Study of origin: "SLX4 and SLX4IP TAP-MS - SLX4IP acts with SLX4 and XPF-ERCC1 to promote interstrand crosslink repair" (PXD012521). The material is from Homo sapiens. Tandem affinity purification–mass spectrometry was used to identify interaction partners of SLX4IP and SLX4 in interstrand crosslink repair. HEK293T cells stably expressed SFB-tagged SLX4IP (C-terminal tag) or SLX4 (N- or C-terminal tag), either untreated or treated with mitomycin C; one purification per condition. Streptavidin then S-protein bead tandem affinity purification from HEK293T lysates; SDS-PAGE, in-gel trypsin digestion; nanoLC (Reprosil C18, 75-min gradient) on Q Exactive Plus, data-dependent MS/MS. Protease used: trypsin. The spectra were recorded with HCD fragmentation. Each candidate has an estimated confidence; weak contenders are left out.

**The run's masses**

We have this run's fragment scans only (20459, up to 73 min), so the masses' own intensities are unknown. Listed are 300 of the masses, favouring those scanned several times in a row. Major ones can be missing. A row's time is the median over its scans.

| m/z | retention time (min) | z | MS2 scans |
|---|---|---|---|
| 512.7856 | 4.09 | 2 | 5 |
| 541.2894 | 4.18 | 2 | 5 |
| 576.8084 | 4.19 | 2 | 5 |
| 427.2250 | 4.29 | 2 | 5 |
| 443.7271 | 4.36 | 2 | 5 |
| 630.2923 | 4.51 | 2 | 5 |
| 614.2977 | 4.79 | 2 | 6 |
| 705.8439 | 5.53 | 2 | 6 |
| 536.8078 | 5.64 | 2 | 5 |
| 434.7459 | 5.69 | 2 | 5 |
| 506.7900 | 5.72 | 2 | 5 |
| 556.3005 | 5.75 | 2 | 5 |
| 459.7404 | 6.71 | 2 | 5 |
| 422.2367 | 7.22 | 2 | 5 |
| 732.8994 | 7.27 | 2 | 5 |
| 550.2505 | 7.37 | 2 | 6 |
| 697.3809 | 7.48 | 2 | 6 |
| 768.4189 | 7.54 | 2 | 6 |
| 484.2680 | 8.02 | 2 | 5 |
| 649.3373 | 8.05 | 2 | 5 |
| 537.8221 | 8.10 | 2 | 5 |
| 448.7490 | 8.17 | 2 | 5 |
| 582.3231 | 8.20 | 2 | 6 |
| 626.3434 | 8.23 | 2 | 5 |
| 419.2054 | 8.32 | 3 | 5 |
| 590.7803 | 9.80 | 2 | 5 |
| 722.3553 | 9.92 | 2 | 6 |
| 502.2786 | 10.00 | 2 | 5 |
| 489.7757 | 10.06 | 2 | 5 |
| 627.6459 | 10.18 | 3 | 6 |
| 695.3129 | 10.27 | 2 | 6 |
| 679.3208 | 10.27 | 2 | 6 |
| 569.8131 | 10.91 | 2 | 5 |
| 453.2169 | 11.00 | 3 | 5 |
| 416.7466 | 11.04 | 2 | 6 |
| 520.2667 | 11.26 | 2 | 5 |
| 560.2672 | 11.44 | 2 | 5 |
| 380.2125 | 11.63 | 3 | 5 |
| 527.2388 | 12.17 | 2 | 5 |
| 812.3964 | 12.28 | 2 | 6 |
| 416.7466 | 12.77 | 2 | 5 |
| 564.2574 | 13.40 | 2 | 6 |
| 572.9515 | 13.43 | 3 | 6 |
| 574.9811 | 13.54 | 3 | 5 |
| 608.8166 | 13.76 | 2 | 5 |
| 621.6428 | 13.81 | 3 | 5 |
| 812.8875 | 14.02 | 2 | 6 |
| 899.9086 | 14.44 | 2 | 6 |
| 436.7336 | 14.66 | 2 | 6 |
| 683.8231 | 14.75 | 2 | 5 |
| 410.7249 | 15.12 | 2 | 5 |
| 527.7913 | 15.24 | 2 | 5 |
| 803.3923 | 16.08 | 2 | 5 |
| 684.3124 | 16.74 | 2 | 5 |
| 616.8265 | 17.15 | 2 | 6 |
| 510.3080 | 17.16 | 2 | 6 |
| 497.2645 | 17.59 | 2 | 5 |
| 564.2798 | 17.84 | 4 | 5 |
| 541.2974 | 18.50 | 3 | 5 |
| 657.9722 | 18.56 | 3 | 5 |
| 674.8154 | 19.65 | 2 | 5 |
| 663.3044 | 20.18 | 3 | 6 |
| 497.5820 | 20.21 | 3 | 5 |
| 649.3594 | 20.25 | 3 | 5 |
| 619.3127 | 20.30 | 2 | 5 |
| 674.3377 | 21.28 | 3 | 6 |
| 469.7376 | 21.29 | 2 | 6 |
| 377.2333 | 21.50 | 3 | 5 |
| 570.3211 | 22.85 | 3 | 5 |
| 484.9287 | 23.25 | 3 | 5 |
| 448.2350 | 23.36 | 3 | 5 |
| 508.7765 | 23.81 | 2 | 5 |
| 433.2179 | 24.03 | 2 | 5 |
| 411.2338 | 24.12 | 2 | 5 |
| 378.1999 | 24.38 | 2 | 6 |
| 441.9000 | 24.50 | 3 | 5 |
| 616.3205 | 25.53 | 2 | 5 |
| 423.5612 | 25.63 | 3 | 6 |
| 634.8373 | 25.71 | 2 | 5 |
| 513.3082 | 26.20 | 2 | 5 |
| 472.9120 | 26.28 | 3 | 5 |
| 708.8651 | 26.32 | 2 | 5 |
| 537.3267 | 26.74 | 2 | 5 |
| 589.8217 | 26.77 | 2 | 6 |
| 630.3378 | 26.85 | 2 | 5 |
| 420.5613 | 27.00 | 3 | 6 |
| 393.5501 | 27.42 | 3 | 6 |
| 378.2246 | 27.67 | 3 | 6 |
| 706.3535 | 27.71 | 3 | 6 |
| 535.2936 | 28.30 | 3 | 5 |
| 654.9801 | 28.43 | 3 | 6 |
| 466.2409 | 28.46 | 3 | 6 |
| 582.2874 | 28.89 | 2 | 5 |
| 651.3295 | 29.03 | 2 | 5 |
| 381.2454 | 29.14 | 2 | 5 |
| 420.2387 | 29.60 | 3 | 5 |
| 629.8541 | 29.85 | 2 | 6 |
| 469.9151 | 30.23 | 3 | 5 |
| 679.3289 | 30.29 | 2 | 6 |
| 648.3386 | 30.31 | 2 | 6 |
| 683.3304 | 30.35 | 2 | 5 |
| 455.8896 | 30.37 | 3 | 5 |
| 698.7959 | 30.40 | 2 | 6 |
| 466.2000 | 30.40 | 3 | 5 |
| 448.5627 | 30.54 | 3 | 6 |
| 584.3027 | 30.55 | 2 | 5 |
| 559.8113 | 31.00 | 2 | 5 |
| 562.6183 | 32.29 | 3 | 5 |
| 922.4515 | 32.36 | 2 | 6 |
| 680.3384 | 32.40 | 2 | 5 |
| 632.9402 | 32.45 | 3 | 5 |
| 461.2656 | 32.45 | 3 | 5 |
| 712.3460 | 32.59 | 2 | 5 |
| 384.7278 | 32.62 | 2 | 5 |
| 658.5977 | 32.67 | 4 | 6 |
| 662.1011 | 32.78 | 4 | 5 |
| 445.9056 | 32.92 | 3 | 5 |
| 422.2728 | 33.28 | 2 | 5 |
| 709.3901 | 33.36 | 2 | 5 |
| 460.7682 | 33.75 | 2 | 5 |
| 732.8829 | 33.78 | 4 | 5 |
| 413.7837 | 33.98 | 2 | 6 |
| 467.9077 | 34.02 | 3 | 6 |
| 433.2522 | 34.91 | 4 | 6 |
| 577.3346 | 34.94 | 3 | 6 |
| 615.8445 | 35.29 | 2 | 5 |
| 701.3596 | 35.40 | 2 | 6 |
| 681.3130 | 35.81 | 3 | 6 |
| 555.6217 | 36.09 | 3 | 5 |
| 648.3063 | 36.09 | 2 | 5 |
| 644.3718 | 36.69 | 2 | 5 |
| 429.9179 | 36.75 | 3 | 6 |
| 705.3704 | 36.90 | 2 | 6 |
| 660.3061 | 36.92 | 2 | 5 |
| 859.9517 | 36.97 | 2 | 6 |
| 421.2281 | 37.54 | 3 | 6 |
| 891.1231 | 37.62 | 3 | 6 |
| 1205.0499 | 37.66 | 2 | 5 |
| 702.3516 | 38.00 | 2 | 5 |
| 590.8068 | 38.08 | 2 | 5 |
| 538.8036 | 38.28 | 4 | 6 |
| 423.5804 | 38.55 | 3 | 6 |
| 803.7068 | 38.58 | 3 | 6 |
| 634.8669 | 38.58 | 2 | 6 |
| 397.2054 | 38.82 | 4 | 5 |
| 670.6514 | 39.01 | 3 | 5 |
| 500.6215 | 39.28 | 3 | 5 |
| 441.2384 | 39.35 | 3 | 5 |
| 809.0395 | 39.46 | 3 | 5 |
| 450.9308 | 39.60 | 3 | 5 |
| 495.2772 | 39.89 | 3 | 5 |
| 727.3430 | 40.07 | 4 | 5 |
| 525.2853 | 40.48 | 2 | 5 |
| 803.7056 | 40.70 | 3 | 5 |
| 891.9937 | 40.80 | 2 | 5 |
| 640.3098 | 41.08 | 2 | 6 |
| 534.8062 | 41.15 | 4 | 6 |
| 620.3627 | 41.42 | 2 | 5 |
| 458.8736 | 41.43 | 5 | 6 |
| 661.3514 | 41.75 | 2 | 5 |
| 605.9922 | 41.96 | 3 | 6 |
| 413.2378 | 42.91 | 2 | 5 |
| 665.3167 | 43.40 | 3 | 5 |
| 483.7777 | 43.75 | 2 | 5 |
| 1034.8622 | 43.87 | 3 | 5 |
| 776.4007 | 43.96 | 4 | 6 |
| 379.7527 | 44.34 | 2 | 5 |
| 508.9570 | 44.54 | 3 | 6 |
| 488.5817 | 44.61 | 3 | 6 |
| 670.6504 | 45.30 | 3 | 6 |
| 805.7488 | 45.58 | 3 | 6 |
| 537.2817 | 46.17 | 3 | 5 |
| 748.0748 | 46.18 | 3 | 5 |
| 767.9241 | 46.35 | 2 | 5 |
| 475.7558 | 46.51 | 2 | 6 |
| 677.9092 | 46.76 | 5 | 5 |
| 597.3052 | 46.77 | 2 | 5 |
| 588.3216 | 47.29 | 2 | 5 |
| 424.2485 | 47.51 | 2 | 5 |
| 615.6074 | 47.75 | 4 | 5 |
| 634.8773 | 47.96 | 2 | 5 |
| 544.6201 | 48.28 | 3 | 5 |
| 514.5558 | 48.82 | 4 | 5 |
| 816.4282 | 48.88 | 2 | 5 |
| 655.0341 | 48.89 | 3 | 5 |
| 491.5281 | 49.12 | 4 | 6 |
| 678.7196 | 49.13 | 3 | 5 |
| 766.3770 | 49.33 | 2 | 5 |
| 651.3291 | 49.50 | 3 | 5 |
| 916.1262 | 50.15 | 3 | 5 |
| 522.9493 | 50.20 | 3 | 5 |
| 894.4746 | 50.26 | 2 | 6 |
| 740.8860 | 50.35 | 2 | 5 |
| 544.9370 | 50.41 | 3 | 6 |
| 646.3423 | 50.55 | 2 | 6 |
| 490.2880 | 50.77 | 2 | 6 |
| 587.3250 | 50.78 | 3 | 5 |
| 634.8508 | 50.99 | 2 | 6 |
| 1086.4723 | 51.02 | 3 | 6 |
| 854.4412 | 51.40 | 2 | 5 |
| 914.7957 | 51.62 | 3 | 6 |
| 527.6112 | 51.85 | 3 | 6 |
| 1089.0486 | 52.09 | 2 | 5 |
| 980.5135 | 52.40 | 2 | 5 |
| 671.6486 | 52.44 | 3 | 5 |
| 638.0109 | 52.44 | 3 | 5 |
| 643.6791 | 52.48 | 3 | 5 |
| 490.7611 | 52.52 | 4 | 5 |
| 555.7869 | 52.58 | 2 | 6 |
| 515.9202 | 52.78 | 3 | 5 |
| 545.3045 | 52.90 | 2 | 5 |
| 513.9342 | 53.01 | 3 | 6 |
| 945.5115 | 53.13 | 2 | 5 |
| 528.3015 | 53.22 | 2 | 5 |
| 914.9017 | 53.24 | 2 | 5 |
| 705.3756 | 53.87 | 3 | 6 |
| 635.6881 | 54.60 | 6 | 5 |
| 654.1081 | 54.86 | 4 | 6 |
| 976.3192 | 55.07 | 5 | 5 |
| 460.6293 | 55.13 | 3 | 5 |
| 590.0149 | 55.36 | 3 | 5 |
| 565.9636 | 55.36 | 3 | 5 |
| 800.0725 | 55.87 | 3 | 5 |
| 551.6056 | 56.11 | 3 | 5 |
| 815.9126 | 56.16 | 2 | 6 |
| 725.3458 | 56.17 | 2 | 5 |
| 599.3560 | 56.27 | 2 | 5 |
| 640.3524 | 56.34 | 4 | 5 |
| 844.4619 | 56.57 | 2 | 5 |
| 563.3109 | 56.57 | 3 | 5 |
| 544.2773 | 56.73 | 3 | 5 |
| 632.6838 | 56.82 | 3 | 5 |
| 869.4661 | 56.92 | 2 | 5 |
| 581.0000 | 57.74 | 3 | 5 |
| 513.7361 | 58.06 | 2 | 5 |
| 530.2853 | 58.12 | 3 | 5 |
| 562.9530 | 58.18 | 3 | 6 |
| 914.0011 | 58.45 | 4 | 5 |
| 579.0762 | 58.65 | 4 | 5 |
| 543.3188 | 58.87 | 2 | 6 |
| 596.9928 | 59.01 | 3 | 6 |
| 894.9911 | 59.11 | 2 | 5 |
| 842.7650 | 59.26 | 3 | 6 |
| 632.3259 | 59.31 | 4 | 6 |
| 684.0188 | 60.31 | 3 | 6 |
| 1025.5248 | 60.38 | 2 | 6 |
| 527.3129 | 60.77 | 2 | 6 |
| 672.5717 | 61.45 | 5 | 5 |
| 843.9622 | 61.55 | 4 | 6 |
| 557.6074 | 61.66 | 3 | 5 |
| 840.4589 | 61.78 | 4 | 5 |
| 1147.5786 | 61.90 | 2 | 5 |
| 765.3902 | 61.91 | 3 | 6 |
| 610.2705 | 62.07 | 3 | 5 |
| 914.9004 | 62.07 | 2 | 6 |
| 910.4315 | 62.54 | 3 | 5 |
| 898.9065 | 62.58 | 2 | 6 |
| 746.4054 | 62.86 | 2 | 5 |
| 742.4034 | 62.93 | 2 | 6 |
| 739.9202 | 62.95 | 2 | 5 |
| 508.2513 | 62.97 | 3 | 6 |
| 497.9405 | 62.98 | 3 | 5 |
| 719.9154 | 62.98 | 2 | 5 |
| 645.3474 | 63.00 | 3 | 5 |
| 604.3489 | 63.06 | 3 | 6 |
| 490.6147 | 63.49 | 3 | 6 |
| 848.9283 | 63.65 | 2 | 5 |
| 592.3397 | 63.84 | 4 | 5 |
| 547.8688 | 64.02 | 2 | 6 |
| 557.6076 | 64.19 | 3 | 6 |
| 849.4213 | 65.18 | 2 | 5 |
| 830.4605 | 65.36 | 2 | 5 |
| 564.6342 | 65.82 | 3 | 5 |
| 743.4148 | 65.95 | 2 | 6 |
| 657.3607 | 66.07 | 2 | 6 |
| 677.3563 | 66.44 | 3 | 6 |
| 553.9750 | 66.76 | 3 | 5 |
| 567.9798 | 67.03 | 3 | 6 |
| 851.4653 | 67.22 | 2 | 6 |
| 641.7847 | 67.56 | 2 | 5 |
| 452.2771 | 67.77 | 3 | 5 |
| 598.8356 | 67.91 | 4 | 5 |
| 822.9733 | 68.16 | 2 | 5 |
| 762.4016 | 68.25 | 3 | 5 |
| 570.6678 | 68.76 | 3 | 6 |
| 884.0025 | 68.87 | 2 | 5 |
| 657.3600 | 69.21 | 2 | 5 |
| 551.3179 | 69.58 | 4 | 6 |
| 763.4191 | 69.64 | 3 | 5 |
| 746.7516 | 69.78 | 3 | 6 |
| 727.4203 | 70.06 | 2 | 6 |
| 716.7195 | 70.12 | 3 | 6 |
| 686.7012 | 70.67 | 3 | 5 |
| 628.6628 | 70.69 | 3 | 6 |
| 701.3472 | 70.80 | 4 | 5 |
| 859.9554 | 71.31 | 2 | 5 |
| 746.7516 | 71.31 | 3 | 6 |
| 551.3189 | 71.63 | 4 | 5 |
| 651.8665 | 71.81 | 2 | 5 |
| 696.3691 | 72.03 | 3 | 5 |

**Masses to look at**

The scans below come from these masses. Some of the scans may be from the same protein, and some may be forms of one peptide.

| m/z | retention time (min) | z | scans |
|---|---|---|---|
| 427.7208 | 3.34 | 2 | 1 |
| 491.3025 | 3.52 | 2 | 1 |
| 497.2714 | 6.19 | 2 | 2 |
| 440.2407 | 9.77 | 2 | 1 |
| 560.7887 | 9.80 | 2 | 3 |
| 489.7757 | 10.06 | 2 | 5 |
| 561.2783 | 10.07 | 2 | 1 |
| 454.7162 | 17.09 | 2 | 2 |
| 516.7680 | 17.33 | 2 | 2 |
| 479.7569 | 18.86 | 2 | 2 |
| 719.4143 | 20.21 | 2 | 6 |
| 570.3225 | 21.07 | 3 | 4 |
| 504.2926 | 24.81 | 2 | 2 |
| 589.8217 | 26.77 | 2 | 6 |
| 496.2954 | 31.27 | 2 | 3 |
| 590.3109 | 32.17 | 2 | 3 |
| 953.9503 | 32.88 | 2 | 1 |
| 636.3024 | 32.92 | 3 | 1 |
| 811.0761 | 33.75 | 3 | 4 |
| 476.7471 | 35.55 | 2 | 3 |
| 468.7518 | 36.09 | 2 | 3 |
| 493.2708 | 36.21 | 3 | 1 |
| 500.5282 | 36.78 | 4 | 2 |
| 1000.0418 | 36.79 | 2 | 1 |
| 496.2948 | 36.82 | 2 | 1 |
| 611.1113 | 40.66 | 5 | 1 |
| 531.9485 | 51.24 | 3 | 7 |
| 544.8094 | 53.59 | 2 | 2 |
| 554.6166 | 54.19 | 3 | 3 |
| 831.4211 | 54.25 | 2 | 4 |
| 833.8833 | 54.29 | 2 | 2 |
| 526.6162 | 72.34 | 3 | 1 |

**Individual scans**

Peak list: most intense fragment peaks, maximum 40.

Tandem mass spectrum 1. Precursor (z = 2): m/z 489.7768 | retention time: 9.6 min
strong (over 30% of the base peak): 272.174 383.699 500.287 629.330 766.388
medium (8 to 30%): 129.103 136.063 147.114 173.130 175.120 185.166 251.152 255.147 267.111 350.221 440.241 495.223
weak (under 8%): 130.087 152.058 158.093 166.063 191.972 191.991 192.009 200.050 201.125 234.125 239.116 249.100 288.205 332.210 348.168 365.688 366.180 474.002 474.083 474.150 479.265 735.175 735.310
Top hit: VLHEVEPR (99%)
Protein: DNA repair endonuclease XPF (ERCC4, Q92889)
Annotation: [(175.120, "y1+"), (272.174, "y2+"), (500.287, "y4+"), (629.330, "y5+"), (766.388, "y6+"), (383.699, "y6++"), (440.241, "y7++"), (350.221, "b3+"), (479.265, "b4+"), (158.093, "y1-NH3+"), (255.147, "y2-NH3+"), (332.210, "b3-H2O+"), (185.166, "a2+"), (239.116, "int HE-CO"), (249.100, "int HE-H2O"), (251.152, "int LH"), (267.111, "int HE"), (348.168, "int HEV-H2O"), (366.180, "int HEV"), (495.223, "int HEVE")]

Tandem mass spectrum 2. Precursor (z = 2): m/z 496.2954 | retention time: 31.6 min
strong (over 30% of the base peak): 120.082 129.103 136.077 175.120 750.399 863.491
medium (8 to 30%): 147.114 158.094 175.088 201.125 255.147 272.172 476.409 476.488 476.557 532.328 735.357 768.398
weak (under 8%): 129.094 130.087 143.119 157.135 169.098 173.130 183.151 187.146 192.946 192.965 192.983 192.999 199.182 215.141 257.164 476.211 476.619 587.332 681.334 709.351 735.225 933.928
Top hit: KLYLW[Oxidation]PR (75%)
Protein: DNA repair endonuclease XPF (ERCC4, Q92889), if the peptide is right
Annotation: [(175.120, "y1+"), (272.172, "y2+"), (587.332, "y4+"), (750.399, "y5+"), (863.491, "y6+"), (158.094, "y1-NH3+"), (255.147, "y2-NH3+"), (136.077, "imm. Y")]

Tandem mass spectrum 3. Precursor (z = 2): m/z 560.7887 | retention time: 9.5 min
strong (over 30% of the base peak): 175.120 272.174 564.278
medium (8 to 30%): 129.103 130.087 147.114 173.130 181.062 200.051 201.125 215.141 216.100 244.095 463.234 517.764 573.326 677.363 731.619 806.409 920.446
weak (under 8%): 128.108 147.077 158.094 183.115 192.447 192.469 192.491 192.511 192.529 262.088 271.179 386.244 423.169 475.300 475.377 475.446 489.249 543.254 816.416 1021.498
Top hit: VTNEITSNSR (99%)
Protein: DNA repair endonuclease XPF (ERCC4, Q92889)
Annotation: [(175.120, "y1+"), (463.234, "y4+"), (564.278, "y5+"), (677.363, "y6+"), (806.409, "y7+"), (920.446, "y8+"), (1021.498, "y9+"), (201.125, "b2+"), (158.094, "y1-NH3+"), (183.115, "b2-H2O+"), (173.130, "a2+")]

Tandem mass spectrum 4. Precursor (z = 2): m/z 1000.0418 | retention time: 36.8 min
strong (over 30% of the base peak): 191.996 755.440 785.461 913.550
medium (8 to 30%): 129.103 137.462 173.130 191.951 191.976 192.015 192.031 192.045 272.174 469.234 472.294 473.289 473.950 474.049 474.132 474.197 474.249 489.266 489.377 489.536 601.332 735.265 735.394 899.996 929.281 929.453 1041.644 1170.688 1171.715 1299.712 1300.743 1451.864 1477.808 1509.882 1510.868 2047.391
Top hit: SISSDPLEEKKALEISPR (90%)
Protein: Structure-specific endonuclease subunit SLX4 (SLX4, Q8IY92)
Annotation: [(272.174, "y2+"), (472.294, "y4+"), (601.332, "y5+"), (785.461, "y7+"), (913.550, "y8+"), (1041.644, "y9+"), (1170.688, "y10+"), (1299.712, "y11+"), (1509.882, "y13+"), (755.440, "y13++"), (899.996, "y16++"), (173.130, "a2+"), (469.234, "int PLEE")]

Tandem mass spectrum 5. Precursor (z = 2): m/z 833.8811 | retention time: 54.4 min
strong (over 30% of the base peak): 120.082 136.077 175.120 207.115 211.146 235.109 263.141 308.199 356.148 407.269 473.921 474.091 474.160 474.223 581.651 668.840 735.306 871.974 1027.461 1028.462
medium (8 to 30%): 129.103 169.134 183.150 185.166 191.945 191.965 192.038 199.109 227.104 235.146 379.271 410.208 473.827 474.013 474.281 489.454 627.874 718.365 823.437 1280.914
Top hit: no peptide assigned

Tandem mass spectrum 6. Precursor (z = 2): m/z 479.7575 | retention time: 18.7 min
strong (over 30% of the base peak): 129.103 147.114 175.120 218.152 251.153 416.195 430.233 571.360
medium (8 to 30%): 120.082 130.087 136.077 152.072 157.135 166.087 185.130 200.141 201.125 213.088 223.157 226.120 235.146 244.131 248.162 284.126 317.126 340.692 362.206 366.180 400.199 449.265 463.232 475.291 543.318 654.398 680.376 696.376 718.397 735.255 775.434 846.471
Top hit: VYH[Oxidation]LPDAK (30%)
Protein: DNA repair endonuclease XPF (ERCC4, Q92889), if the peptide is right
Annotation: [(147.114, "y1+"), (218.152, "y2+"), (430.233, "y4+"), (543.318, "y5+"), (696.376, "y6+"), (416.195, "b3+"), (129.103, "y1-H2O+"), (130.087, "y1-NH3+"), (200.141, "y2-H2O+"), (201.125, "y2-NH3+"), (235.146, "a2+"), (284.126, "int PDA"), (136.077, "imm. Y")]

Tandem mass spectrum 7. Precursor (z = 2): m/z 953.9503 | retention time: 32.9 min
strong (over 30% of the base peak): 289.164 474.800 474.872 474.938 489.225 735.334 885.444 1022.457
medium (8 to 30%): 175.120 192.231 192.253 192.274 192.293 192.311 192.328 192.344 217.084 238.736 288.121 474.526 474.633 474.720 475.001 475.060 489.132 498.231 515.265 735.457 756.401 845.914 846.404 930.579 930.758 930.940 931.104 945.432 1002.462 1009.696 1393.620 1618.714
Top hit: SEAVLQQEDEGALPENR with a sodium ion in place of a proton (+21.982 Da) (unlocalised) (90%)
Protein: Structure-specific endonuclease subunit SLX4 (SLX4, Q8IY92)
Annotation: [(175.120, "y1+"), (289.164, "y2+"), (515.265, "y4+"), (845.914, "y15++"), (217.084, "b2+"), (288.121, "b3+"), (756.401, "b7+"), (885.444, "b8+"), (1022.457, "b9+"), (1618.714, "b15+"), (498.231, "y4-NH3+"), (945.432, "parent-NH3++")]

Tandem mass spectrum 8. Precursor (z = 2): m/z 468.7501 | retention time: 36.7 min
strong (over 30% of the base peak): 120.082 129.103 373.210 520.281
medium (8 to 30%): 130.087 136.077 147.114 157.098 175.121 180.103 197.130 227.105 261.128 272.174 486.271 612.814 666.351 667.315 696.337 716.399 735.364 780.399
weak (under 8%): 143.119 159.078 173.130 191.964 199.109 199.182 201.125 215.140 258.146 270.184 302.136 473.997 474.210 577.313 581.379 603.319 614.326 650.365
Top hit: GVLM[Oxidation]FPEK (99%)
Protein: Structure-specific endonuclease subunit SLX4 (SLX4, Q8IY92)
Annotation: [(147.114, "y1+"), (373.210, "y3+"), (520.281, "y4+"), (667.315, "y5+"), (780.399, "y6+"), (157.098, "b2+"), (270.184, "b3+"), (130.087, "y1-NH3+"), (258.146, "y2-H2O+"), (603.319, "y5-CH4SO+"), (716.399, "y6-CH4SO+"), (129.103, "a2+"), (199.109, "int PE-CO"), (227.105, "int PE"), (261.128, "int LM[Oxidation]"), (120.082, "imm. F")]

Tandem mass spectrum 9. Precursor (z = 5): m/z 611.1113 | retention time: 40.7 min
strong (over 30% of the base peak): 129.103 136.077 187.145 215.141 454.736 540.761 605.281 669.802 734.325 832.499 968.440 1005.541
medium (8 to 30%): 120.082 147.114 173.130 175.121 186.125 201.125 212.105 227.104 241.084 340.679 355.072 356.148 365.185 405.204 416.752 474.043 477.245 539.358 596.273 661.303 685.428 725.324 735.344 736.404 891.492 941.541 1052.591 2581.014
Top hit: KLTLTQM[Oxidation]VGKPEELEEEGDVEEGYRR (90%)
Protein: DNA repair endonuclease XPF (ERCC4, Q92889)
Annotation: [(175.121, "y1+"), (340.679, "y5++"), (405.204, "y6++"), (454.736, "y7++"), (540.761, "y9++"), (605.281, "y10++"), (669.802, "y11++"), (734.325, "y12++"), (968.440, "y16++"), (685.428, "b6+"), (736.404, "b13++"), (596.273, "y10-H2O++"), (725.324, "y12-H2O++"), (539.358, "b5-H2O+"), (186.125, "int GK"), (187.145, "int LT-CO"), (215.141, "int LT"), (227.104, "int PE"), (356.148, "int PEE"), (136.077, "imm. Y")]

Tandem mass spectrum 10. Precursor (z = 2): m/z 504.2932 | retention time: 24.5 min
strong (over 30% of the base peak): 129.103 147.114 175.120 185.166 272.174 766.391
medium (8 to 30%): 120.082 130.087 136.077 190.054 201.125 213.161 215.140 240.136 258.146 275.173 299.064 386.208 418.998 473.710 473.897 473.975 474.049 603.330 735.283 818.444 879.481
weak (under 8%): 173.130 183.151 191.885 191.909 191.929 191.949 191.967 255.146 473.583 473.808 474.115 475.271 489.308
Top hit: KLYLW[Dioxidation]PR (85%)
Protein: DNA repair endonuclease XPF (ERCC4, Q92889)
Annotation: [(175.120, "y1+"), (272.174, "y2+"), (603.330, "y4+"), (766.391, "y5+"), (879.481, "y6+"), (255.146, "y2-NH3+"), (136.077, "imm. Y")]

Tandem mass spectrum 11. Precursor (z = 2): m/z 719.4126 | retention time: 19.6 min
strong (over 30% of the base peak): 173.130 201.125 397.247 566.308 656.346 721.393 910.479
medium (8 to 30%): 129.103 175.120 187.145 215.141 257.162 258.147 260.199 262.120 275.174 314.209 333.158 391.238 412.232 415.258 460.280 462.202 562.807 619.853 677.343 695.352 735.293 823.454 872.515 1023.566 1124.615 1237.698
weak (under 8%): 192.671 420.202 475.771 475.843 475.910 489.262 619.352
Top hit: SILTLSKEPGHQK (99%)
Protein: Structure-specific endonuclease subunit SLX4 (SLX4, Q8IY92)
Annotation: [(275.174, "y2+"), (412.232, "y3+"), (566.308, "y5+"), (695.352, "y6+"), (823.454, "y7+"), (910.479, "y8+"), (1023.566, "y9+"), (1124.615, "y10+"), (562.807, "y10++"), (1237.698, "y11+"), (619.352, "y11++"), (201.125, "b2+"), (314.209, "b3+"), (415.258, "b4+"), (872.515, "b8+"), (129.103, "y1-H2O+"), (257.162, "y2-H2O+"), (258.147, "y2-NH3+"), (677.343, "y6-H2O+"), (397.247, "b4-H2O+"), (173.130, "a2+"), (187.145, "int LT-CO"), (215.141, "int LT"), (420.202, "int PGHQ")]

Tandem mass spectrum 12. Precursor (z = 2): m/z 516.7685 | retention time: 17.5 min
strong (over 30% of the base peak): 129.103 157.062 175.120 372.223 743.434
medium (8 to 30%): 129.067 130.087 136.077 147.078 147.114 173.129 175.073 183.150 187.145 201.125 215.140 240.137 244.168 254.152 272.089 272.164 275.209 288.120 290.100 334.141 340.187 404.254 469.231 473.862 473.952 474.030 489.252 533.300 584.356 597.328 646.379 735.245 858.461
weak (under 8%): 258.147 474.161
Top hit: SSDPLEEKK (99%)
Protein: Structure-specific endonuclease subunit SLX4 (SLX4, Q8IY92)
Annotation: [(147.114, "y1+"), (275.209, "y2+"), (404.254, "y3+"), (533.300, "y4+"), (646.379, "y5+"), (743.434, "y6+"), (372.223, "y6++"), (858.461, "y7+"), (175.073, "b2+"), (290.100, "b3+"), (129.103, "y1-H2O+"), (130.087, "y1-NH3+"), (258.147, "y4-H2O++"), (157.062, "b2-H2O+"), (272.089, "b3-H2O+"), (147.078, "a2+"), (340.187, "int PLE"), (469.231, "int PLEE"), (597.328, "int PLEEK")]

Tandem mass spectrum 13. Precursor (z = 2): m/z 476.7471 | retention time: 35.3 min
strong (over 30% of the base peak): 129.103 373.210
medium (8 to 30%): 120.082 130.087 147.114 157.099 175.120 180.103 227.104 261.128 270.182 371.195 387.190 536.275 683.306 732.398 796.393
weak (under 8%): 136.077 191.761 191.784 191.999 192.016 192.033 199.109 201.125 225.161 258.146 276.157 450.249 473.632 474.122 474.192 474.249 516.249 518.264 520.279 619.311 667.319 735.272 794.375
Relative to scan 8, this peptide measures about 15.99 Da heavier. The peaks in common include scan 8's b2+, b3+, y1+, y3+ and y4+. Shifted by that mass: scan 8's y5+ to 683.306, y6+ to 796.393.
Top hit: GVLM[Dioxidation]FPEK (90%)
Protein: Structure-specific endonuclease subunit SLX4 (SLX4, Q8IY92)
Annotation: [(147.114, "y1+"), (276.157, "y2+"), (373.210, "y3+"), (520.279, "y4+"), (683.306, "y5+"), (796.393, "y6+"), (157.099, "b2+"), (270.182, "b3+"), (130.087, "y1-NH3+"), (258.146, "y2-H2O+"), (129.103, "a2+"), (199.109, "int PE-CO"), (227.104, "int PE"), (120.082, "imm. F")]

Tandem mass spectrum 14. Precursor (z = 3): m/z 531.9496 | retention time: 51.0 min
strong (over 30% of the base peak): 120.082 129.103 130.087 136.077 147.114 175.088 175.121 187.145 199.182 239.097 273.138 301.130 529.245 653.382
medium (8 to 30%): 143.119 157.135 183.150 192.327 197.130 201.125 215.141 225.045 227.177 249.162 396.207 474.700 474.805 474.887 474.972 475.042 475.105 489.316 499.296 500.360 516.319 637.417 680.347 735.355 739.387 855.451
Top hit: HYLDPLW[Oxidation]HQLGAK (90%)
Protein: DNA repair endonuclease XPF (ERCC4, Q92889)
Annotation: [(147.114, "y1+"), (516.319, "y5+"), (653.382, "y6+"), (855.451, "y7+"), (301.130, "b2+"), (529.245, "b4+"), (739.387, "b6+"), (129.103, "y1-H2O+"), (130.087, "y1-NH3+"), (201.125, "y2-NH3+"), (499.296, "y5-NH3+"), (396.207, "b3-H2O+"), (273.138, "a2+"), (136.077, "imm. Y")]

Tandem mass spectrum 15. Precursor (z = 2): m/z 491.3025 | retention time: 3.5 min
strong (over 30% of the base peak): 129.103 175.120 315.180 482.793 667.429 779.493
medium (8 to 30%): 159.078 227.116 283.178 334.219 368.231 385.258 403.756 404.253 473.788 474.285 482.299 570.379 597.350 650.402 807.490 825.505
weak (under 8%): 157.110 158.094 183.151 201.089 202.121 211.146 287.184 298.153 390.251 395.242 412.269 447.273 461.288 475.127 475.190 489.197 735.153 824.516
Top hit: ASRPGKPLR (90%)
Protein: DNA repair endonuclease XPF (ERCC4, Q92889)
Annotation: [(175.120, "y1+"), (385.258, "y3+"), (570.379, "y5+"), (667.429, "y6+"), (334.219, "y6++"), (412.269, "y7++"), (159.078, "b2+"), (315.180, "b3+"), (597.350, "b6+"), (807.490, "b8+"), (404.253, "b8++"), (157.110, "y1-H2O+"), (158.094, "y1-NH3+"), (368.231, "y3-NH3+"), (650.402, "y6-NH3+"), (403.756, "y7-NH3++"), (447.273, "y8-NH3++"), (298.153, "b3-NH3+"), (395.242, "b8-H2O++"), (287.184, "a3+"), (779.493, "a8+"), (482.299, "parent-H2O++"), (482.793, "parent-NH3++"), (183.151, "int PL-CO"), (211.146, "int PL"), (283.178, "int PGK")]

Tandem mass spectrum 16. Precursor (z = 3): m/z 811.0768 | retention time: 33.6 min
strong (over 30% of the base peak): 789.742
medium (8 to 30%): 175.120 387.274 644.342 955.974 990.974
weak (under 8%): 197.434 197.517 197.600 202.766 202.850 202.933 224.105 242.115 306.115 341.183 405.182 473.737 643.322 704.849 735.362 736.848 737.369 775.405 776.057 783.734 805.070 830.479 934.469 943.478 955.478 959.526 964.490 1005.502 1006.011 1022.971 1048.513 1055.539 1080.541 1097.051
Top hit: ASM[Oxidation]VVPEEREGRDETNLDLVR (90%)
Protein: DNA repair endonuclease XPF (ERCC4, Q92889)
Annotation: [(175.120, "y1+"), (387.274, "y3+"), (830.479, "y7+"), (959.526, "y8+"), (644.342, "y11++"), (964.490, "y16++"), (306.115, "b3+"), (405.182, "b4+"), (736.848, "b13++"), (1022.971, "b18++"), (955.478, "y16-H2O++"), (955.974, "y16-NH3++"), (1005.502, "y17-NH3++"), (242.115, "b3-CH4SO+"), (341.183, "b4-CH4SO+"), (1080.541, "b10-CH4SO+"), (789.742, "parent-CH4SO+++"), (805.070, "parent-H2O+++"), (1006.011, "y17-NH3++ 13C")]

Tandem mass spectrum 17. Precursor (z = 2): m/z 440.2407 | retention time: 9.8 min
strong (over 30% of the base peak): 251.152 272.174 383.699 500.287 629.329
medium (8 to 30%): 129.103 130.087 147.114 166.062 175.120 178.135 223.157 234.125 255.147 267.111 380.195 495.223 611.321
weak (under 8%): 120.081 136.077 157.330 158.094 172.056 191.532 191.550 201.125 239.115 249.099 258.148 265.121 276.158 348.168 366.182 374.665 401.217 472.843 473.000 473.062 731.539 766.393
Against scan 1, this peptide measures about 99.07 Da lighter. Recurring here: scan 1's y1+, y2+, y4+, y5+, y6+ and y6++. Moved by the same mass: scan 1's b3+ to 251.152 (b2+ here), b4+ to 380.195 (b3+ here).
Top hit: LHEVEPR (99%)
Protein: DNA repair endonuclease XPF (ERCC4, Q92889)
Annotation: [(175.120, "y1+"), (272.174, "y2+"), (401.217, "y3+"), (500.287, "y4+"), (629.329, "y5+"), (766.393, "y6+"), (383.699, "y6++"), (251.152, "b2+"), (380.195, "b3+"), (158.094, "y1-NH3+"), (255.147, "y2-NH3+"), (611.321, "y5-H2O+"), (223.157, "a2+"), (239.115, "int HE-CO"), (249.099, "int HE-H2O"), (267.111, "int HE"), (348.168, "int HEV-H2O"), (366.182, "int HEV"), (495.223, "int HEVE")]

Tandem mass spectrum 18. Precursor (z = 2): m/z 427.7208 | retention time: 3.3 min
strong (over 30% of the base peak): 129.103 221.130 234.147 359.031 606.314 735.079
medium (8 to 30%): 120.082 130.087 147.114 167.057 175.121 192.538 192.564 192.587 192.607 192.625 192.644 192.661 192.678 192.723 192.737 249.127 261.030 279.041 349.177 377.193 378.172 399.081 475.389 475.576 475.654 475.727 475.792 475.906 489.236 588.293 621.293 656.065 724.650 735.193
Top hit: TFEKDSK (98%)
Protein: DNA repair endonuclease XPF (ERCC4, Q92889)
Annotation: [(147.114, "y1+"), (234.147, "y2+"), (349.177, "y3+"), (606.314, "y5+"), (377.193, "y6++"), (249.127, "b2+"), (378.172, "b3+"), (621.293, "b5+"), (129.103, "y1-H2O+"), (130.087, "y1-NH3+"), (588.293, "y5-H2O+"), (489.236, "b4-NH3+"), (221.130, "a2+"), (120.082, "imm. F")]

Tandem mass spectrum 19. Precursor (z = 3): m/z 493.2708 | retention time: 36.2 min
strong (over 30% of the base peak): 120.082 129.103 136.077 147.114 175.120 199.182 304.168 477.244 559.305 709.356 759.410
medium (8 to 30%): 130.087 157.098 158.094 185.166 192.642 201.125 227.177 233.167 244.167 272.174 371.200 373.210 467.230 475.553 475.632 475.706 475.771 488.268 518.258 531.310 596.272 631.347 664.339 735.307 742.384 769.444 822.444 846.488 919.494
Top hit: RIAM[Oxidation]APLLEYER (99%)
Protein: DNA repair endonuclease XPF (ERCC4, Q92889)
Annotation: [(175.120, "y1+"), (467.230, "y3+"), (596.272, "y4+"), (709.356, "y5+"), (822.444, "y6+"), (919.494, "y7+"), (488.268, "b4+"), (559.305, "b5+"), (769.444, "b7+"), (158.094, "y1-NH3+"), (531.310, "a5+"), (136.077, "imm. Y")]

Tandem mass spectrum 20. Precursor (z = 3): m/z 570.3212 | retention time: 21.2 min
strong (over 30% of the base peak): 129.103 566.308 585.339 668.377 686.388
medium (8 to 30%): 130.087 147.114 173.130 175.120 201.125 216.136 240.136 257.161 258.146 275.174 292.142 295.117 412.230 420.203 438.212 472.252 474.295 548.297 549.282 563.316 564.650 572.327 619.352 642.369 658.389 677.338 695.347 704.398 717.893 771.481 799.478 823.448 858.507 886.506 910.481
Compared with scan 11, the neutral mass is about 271.13 Da heavier. The peaks in common include that scan's y2+, y3+, y5+, y6+, y7+, y8+ and y11++. Shifted by that mass: that scan's b2+ to 472.252 (b4+ here), b3+ to 585.339 (b5+ here), b4+ to 686.388 (b6+ here).
Top hit: DRSILTLSKEPGHQK (99%)
Protein: Structure-specific endonuclease subunit SLX4 (SLX4, Q8IY92)
Annotation: [(147.114, "y1+"), (275.174, "y2+"), (412.230, "y3+"), (566.308, "y5+"), (695.347, "y6+"), (823.448, "y7+"), (910.481, "y8+"), (619.352, "y11++"), (472.252, "b4+"), (585.339, "b5+"), (686.388, "b6+"), (799.478, "b7+"), (886.506, "b8+"), (572.327, "b10++"), (717.893, "b13++"), (129.103, "y1-H2O+"), (130.087, "y1-NH3+"), (257.161, "y2-H2O+"), (258.146, "y2-NH3+"), (549.282, "y5-NH3+"), (677.338, "y6-H2O+"), (668.377, "b6-H2O+"), (563.316, "b10-H2O++"), (658.389, "a6+"), (771.481, "a7+"), (858.507, "a8+"), (564.650, "parent-NH3+++"), (173.130, "int SI-CO"), (201.125, "int SI"), (216.136, "int SK"), (292.142, "int PGH"), (420.203, "int PGHQ")]

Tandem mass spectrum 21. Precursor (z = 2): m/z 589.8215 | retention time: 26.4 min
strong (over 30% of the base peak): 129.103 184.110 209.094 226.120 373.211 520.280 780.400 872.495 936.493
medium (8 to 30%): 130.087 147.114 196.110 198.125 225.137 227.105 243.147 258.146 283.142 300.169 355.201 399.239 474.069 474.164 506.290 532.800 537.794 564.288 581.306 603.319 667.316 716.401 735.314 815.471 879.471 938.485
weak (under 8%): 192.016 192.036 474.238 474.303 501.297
Compared with scan 8, the neutral mass is about 242.14 Da heavier. Shared peaks include scan 8's y1+, y3+, y4+, y5+ and y6+. Shifted by that mass: scan 8's b2+ to 399.239 (b4+ here).
Top hit: NKGVLM[Oxidation]FPEK (99%)
Protein: Structure-specific endonuclease subunit SLX4 (SLX4, Q8IY92)
Annotation: [(147.114, "y1+"), (373.211, "y3+"), (520.280, "y4+"), (667.316, "y5+"), (780.400, "y6+"), (879.471, "y7+"), (936.493, "y8+"), (532.800, "y9++"), (243.147, "b2+"), (300.169, "b3+"), (399.239, "b4+"), (129.103, "y1-H2O+"), (130.087, "y1-NH3+"), (258.146, "y2-H2O+"), (355.201, "y3-H2O+"), (603.319, "y5-CH4SO+"), (716.401, "y6-CH4SO+"), (815.471, "y7-CH4SO+"), (872.495, "y8-CH4SO+"), (225.137, "b2-H2O+"), (226.120, "b2-NH3+"), (283.142, "b3-NH3+"), (581.306, "parent-NH3++"), (209.094, "int PE-H2O"), (227.105, "int PE")]

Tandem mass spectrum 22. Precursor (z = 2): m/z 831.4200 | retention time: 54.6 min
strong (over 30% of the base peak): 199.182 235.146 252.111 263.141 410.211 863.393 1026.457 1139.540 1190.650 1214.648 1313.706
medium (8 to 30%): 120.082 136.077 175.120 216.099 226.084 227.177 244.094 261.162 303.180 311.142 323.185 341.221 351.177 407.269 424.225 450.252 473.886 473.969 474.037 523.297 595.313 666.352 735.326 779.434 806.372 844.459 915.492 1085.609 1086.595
Top hit: VYFLIYGGSTEEQR (99%)
Protein: DNA repair endonuclease XPF (ERCC4, Q92889)
Annotation: [(175.120, "y1+"), (303.180, "y2+"), (806.372, "y7+"), (863.393, "y8+"), (1026.457, "y9+"), (1139.540, "y10+"), (263.141, "b2+"), (410.211, "b3+"), (523.297, "b4+"), (235.146, "a2+"), (199.182, "int LI-CO"), (227.177, "int LI"), (261.162, "int FL"), (311.142, "int YF"), (424.225, "int YFL"), (120.082, "imm. F"), (136.077, "imm. Y")]

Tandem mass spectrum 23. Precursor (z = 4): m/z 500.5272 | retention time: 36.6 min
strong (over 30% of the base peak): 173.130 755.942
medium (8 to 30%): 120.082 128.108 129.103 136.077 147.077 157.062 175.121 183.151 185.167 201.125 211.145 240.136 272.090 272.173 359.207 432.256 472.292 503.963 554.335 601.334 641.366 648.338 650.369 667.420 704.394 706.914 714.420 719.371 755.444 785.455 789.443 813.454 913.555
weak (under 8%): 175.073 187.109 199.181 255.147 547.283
The same neutral mass as scan 4, in a different charge state and at about the same time. Shared peaks include scan 4's y2+, y4+, y5+, y7+, y8+ and y13++.
Top hit: SISSDPLEEKKALEISPR (99%)
Protein: Structure-specific endonuclease subunit SLX4 (SLX4, Q8IY92)
Annotation: [(175.121, "y1+"), (272.173, "y2+"), (359.207, "y3+"), (472.292, "y4+"), (601.334, "y5+"), (714.420, "y6+"), (785.455, "y7+"), (913.555, "y8+"), (650.369, "y11++"), (706.914, "y12++"), (755.444, "y13++"), (503.963, "y13+++"), (201.125, "b2+"), (255.147, "y2-NH3+"), (641.366, "y11-H2O++"), (173.130, "a2+"), (147.077, "int SS-CO"), (157.062, "int SS-H2O"), (175.073, "int SS"), (183.151, "int PL-CO"), (211.145, "int PL"), (755.942, "y13++ 13C")]
Likely also present: SGKAPILIATDVASR (3+, m/z 500.30): b6+ 554.335, y6+ 648.338, b7+ 667.420, y7+ 719.371

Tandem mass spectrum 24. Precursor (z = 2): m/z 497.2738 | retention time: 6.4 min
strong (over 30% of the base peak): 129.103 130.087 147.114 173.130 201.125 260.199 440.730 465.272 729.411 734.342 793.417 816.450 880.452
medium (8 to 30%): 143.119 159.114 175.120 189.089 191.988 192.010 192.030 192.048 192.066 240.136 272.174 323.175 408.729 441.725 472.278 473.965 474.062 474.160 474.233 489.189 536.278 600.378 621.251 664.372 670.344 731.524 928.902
Top hit: ISEKM[Oxidation]EIK (99%)
Protein: DNA repair endonuclease XPF (ERCC4, Q92889)
Annotation: [(147.114, "y1+"), (260.199, "y2+"), (536.278, "y4+"), (664.372, "y5+"), (793.417, "y6+"), (880.452, "y7+"), (440.730, "y7++"), (201.125, "b2+"), (734.342, "b6+"), (129.103, "y1-H2O+"), (130.087, "y1-NH3+"), (472.278, "y4-CH4SO+"), (600.378, "y5-CH4SO+"), (816.450, "y7-CH4SO+"), (408.729, "y7-CH4SO++"), (670.344, "b6-CH4SO+"), (173.130, "a2+"), (465.272, "parent-CH4SO++")]

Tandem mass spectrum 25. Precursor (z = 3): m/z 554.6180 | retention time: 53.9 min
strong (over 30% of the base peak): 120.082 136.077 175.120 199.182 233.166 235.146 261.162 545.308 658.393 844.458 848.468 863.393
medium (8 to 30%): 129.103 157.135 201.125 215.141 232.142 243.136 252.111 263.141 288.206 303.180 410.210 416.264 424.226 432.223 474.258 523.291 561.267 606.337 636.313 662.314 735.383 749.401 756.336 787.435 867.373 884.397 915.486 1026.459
The same neutral mass as scan 22, in a different charge state. The peaks in common include that scan's b2+, b3+, b4+, y1+, y2+, y8+ and y9+.
Top hit: VYFLIYGGSTEEQR (99%)
Protein: DNA repair endonuclease XPF (ERCC4, Q92889)
Annotation: [(175.120, "y1+"), (303.180, "y2+"), (432.223, "y3+"), (561.267, "y4+"), (662.314, "y5+"), (863.393, "y8+"), (1026.459, "y9+"), (263.141, "b2+"), (410.210, "b3+"), (523.291, "b4+"), (235.146, "a2+"), (233.166, "int FL-CO"), (261.162, "int FL"), (424.226, "int YFL"), (120.082, "imm. F"), (136.077, "imm. Y")]

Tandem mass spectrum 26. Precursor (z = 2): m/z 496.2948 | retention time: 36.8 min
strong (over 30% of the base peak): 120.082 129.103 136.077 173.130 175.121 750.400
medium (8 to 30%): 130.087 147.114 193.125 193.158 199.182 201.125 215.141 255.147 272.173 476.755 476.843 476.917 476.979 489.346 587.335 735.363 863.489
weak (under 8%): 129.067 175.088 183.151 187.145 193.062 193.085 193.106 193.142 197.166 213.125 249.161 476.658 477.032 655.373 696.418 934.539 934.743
Relative to scan 10, the neutral mass is about 16.00 Da lighter. Recurring here: that scan's y1+ and y2+. Moved by the same mass: that scan's y4+ to 587.335, y5+ to 750.400, y6+ to 863.489.
Top hit: KLYLW[Oxidation]PR (75%)
Protein: DNA repair endonuclease XPF (ERCC4, Q92889), if the peptide is right
Annotation: [(175.121, "y1+"), (272.173, "y2+"), (587.335, "y4+"), (750.400, "y5+"), (863.489, "y6+"), (255.147, "y2-NH3+"), (136.077, "imm. Y")]

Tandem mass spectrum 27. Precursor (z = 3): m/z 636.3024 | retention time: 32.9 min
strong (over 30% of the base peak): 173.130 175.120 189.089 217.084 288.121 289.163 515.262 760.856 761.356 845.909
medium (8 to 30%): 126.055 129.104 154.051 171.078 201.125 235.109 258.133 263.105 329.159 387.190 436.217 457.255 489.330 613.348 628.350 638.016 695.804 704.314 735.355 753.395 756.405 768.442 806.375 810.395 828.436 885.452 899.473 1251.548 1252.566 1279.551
Same neutral mass as scan 7, in a different charge state and at about the same time. The peaks in common include scan 7's b2+, b3+, y1+, y2+, y4+ and y15++.
Top hit: SEAVLQQEDEGALPENR + a sodium ion in place of a proton (+21.982 Da) (site open) (90%)
Protein: Structure-specific endonuclease subunit SLX4 (SLX4, Q8IY92)
Annotation: [(175.120, "y1+"), (289.163, "y2+"), (515.262, "y4+"), (258.133, "y4++"), (628.350, "y5+"), (756.405, "y7+"), (885.452, "y8+"), (704.314, "y12++"), (760.856, "y13++"), (810.395, "y14++"), (845.909, "y15++"), (217.084, "b2+"), (288.121, "b3+"), (387.190, "b4+"), (1279.551, "b12+"), (695.804, "y12-NH3++"), (189.089, "a2+"), (1251.548, "a12+"), (761.356, "y13++ 13C")]

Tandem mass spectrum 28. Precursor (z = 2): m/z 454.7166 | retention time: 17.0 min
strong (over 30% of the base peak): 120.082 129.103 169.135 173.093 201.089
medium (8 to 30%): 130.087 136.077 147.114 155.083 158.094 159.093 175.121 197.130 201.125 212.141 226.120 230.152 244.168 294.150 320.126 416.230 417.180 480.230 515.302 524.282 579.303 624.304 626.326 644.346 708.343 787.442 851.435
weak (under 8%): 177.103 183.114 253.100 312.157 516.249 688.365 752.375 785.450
Top hit: AEEVWM[Oxidation]K (99%)
Protein: DNA repair endonuclease XPF (ERCC4, Q92889)
Annotation: [(147.114, "y1+"), (294.150, "y2+"), (480.230, "y3+"), (579.303, "y4+"), (708.343, "y5+"), (201.089, "b2+"), (129.103, "y1-H2O+"), (130.087, "y1-NH3+"), (230.152, "y2-CH4SO+"), (416.230, "y3-CH4SO+"), (515.302, "y4-CH4SO+"), (644.346, "y5-CH4SO+"), (173.093, "a2+"), (159.093, "imm. W")]

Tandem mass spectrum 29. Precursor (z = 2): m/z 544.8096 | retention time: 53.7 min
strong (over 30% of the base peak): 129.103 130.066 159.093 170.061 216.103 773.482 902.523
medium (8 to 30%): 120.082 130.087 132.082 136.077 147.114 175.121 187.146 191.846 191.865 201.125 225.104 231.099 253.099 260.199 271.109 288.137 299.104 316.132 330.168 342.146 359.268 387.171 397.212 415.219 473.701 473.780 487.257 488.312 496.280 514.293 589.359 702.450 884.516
Top hit: WEALTEVLK (99%)
Protein: DNA repair endonuclease XPF (ERCC4, Q92889)
Annotation: [(147.114, "y1+"), (260.199, "y2+"), (359.268, "y3+"), (488.312, "y4+"), (589.359, "y5+"), (702.450, "y6+"), (773.482, "y7+"), (902.523, "y8+"), (316.132, "b2+"), (387.171, "b3+"), (129.103, "y1-H2O+"), (130.087, "y1-NH3+"), (884.516, "y8-H2O+"), (288.137, "a2+"), (231.099, "int TE"), (330.168, "int TEV"), (415.219, "int EALT"), (159.093, "imm. W")]

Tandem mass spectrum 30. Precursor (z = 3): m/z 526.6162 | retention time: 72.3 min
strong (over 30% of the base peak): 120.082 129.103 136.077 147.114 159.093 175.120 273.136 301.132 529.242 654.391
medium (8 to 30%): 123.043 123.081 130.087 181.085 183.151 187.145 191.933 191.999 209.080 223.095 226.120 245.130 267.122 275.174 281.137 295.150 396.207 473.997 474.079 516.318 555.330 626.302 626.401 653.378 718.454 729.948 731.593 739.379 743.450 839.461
Against scan 14, the neutral mass is about 16.00 Da lighter. Recurring here: scan 14's b2+, b4+, b6+, y1+, y5+ and y6+. Moved by the same mass: that scan's y7+ to 839.461.
Top hit: HYLDPLWHQLGAK (99%)
Protein: DNA repair endonuclease XPF (ERCC4, Q92889)
Annotation: [(147.114, "y1+"), (275.174, "y3+"), (516.318, "y5+"), (653.378, "y6+"), (839.461, "y7+"), (301.132, "b2+"), (529.242, "b4+"), (626.302, "b5+"), (739.379, "b6+"), (129.103, "y1-H2O+"), (130.087, "y1-NH3+"), (396.207, "b3-H2O+"), (273.136, "a2+"), (136.077, "imm. Y"), (159.093, "imm. W")]

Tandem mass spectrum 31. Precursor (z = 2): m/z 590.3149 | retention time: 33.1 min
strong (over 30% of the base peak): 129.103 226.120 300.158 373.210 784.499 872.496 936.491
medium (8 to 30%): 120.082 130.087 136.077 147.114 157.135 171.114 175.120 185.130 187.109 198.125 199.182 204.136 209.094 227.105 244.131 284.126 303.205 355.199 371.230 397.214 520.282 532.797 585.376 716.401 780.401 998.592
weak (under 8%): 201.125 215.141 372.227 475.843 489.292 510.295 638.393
Relative to scan 21, this peptide measures about 0.99 Da heavier. Recurring here: that scan's y1+, y3+, y4+, y6+, y8+ and y9++. Shifted by that mass: scan 21's b2+ to 244.131.
Top hit: N[Deamidated]KGVLM[Oxidation]FPEK (98%)
Protein: Structure-specific endonuclease subunit SLX4 (SLX4, Q8IY92)
Annotation: [(147.114, "y1+"), (373.210, "y3+"), (520.282, "y4+"), (780.401, "y6+"), (936.491, "y8+"), (532.797, "y9++"), (244.131, "b2+"), (129.103, "y1-H2O+"), (130.087, "y1-NH3+"), (355.199, "y3-H2O+"), (716.401, "y6-CH4SO+"), (872.496, "y8-CH4SO+"), (226.120, "b2-H2O+"), (227.105, "b2-NH3+"), (284.126, "b3-NH3+"), (120.082, "imm. F")]

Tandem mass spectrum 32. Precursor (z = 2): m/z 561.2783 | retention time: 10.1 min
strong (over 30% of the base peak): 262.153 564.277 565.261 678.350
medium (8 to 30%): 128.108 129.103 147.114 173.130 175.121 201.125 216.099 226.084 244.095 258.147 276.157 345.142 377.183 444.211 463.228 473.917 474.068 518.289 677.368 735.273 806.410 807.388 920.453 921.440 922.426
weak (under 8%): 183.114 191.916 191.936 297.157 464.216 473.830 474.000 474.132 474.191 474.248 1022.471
Compared with scan 3, the neutral mass is about 0.98 Da heavier. The peaks in common include that scan's b2+ and y1+. Moved by the same mass: that scan's y4+ to 464.216, y5+ to 565.261, y6+ to 678.350, y7+ to 807.388, y8+ to 921.440.
Top hit: VTNEITSN[Deamidated]SR (99%)
Protein: DNA repair endonuclease XPF (ERCC4, Q92889)
Annotation: [(175.121, "y1+"), (262.153, "y2+"), (377.183, "y3+"), (464.216, "y4+"), (565.261, "y5+"), (678.350, "y6+"), (807.388, "y7+"), (921.440, "y8+"), (1022.471, "y9+"), (201.125, "b2+"), (444.211, "b4+"), (183.114, "b2-H2O+"), (297.157, "b3-H2O+"), (173.130, "a2+"), (216.099, "int TN"), (226.084, "int NE-H2O"), (244.095, "int NE"), (345.142, "int TNE")]

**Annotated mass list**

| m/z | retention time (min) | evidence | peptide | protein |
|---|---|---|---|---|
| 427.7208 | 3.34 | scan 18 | TFEKDSK | ERCC4 |
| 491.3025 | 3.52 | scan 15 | ASRPGKPLR | ERCC4 |
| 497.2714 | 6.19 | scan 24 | ISEKM[Oxidation]EIK | ERCC4 |
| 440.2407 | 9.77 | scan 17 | LHEVEPR | ERCC4 |
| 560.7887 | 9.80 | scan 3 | VTNEITSNSR | ERCC4 |
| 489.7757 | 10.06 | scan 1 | VLHEVEPR | ERCC4 |
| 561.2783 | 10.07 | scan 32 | VTNEITSN[Deamidated]SR | ERCC4 |
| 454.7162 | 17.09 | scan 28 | AEEVWM[Oxidation]K | ERCC4 |
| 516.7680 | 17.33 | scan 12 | SSDPLEEKK | SLX4 |
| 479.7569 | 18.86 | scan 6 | VYH[Oxidation]LPDAK (only a guess) | ERCC4, if the peptide is right |
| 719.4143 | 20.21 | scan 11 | SILTLSKEPGHQK | SLX4 |
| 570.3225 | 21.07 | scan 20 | DRSILTLSKEPGHQK | SLX4 |
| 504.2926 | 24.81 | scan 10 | KLYLW[Dioxidation]PR | ERCC4 |
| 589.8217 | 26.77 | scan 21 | NKGVLM[Oxidation]FPEK | SLX4 |
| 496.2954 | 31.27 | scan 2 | KLYLW[Oxidation]PR (uncertain) | ERCC4, if the peptide is right |
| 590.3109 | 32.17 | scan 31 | N[Deamidated]KGVLM[Oxidation]FPEK | SLX4 |
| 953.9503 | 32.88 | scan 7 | SEAVLQQEDEGALPENR with a sodium ion in place of a proton (+21.982 Da); the site is not settled | SLX4 |
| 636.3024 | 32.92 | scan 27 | SEAVLQQEDEGALPENR + a sodium ion in place of a proton (+21.982 Da) (site open) | SLX4 |
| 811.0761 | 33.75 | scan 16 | ASM[Oxidation]VVPEEREGRDETNLDLVR | ERCC4 |
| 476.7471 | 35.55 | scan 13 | GVLM[Dioxidation]FPEK | SLX4 |
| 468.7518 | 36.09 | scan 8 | GVLM[Oxidation]FPEK | SLX4 |
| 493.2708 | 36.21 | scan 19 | RIAM[Oxidation]APLLEYER | ERCC4 |
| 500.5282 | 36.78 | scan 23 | SISSDPLEEKKALEISPR | SLX4 |
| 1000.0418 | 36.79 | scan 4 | SISSDPLEEKKALEISPR | SLX4 |
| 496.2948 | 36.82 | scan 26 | KLYLW[Oxidation]PR (uncertain) | ERCC4, if the peptide is right |
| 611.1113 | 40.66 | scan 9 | KLTLTQM[Oxidation]VGKPEELEEEGDVEEGYRR | ERCC4 |
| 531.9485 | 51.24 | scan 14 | HYLDPLW[Oxidation]HQLGAK | ERCC4 |
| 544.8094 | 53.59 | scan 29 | WEALTEVLK | ERCC4 |
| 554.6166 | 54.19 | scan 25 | VYFLIYGGSTEEQR | ERCC4 |
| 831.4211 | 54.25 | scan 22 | VYFLIYGGSTEEQR | ERCC4 |
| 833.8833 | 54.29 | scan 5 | unlabelled | - |
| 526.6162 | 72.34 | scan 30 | HYLDPLWHQLGAK | ERCC4 |

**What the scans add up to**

- Scans 1, 3, 9, 10, 14, 15, 16, 17, 18, 19, 22, 24, 25, 28, 29, 30 and 32: 14 peptides of DNA repair endonuclease XPF (ERCC4, Q92889). These scans cover residues 9-20, 88-97, 189-195, 268-280, 357-364, 381-389, 439-452, 491-516, 569-576, 596-618 and 638-658 of its 916 residues. Scans 2, 6 and 26 may belong here too.
- Scans 4, 7, 8, 11, 12, 13, 20, 21, 23, 27 and 31: 7 peptides of Structure-specific endonuclease subunit SLX4 (SLX4, Q8IY92). These scans cover residues 1085-1099, 1111-1120, 1170-1187 and 1210-1226 of its 1834 residues.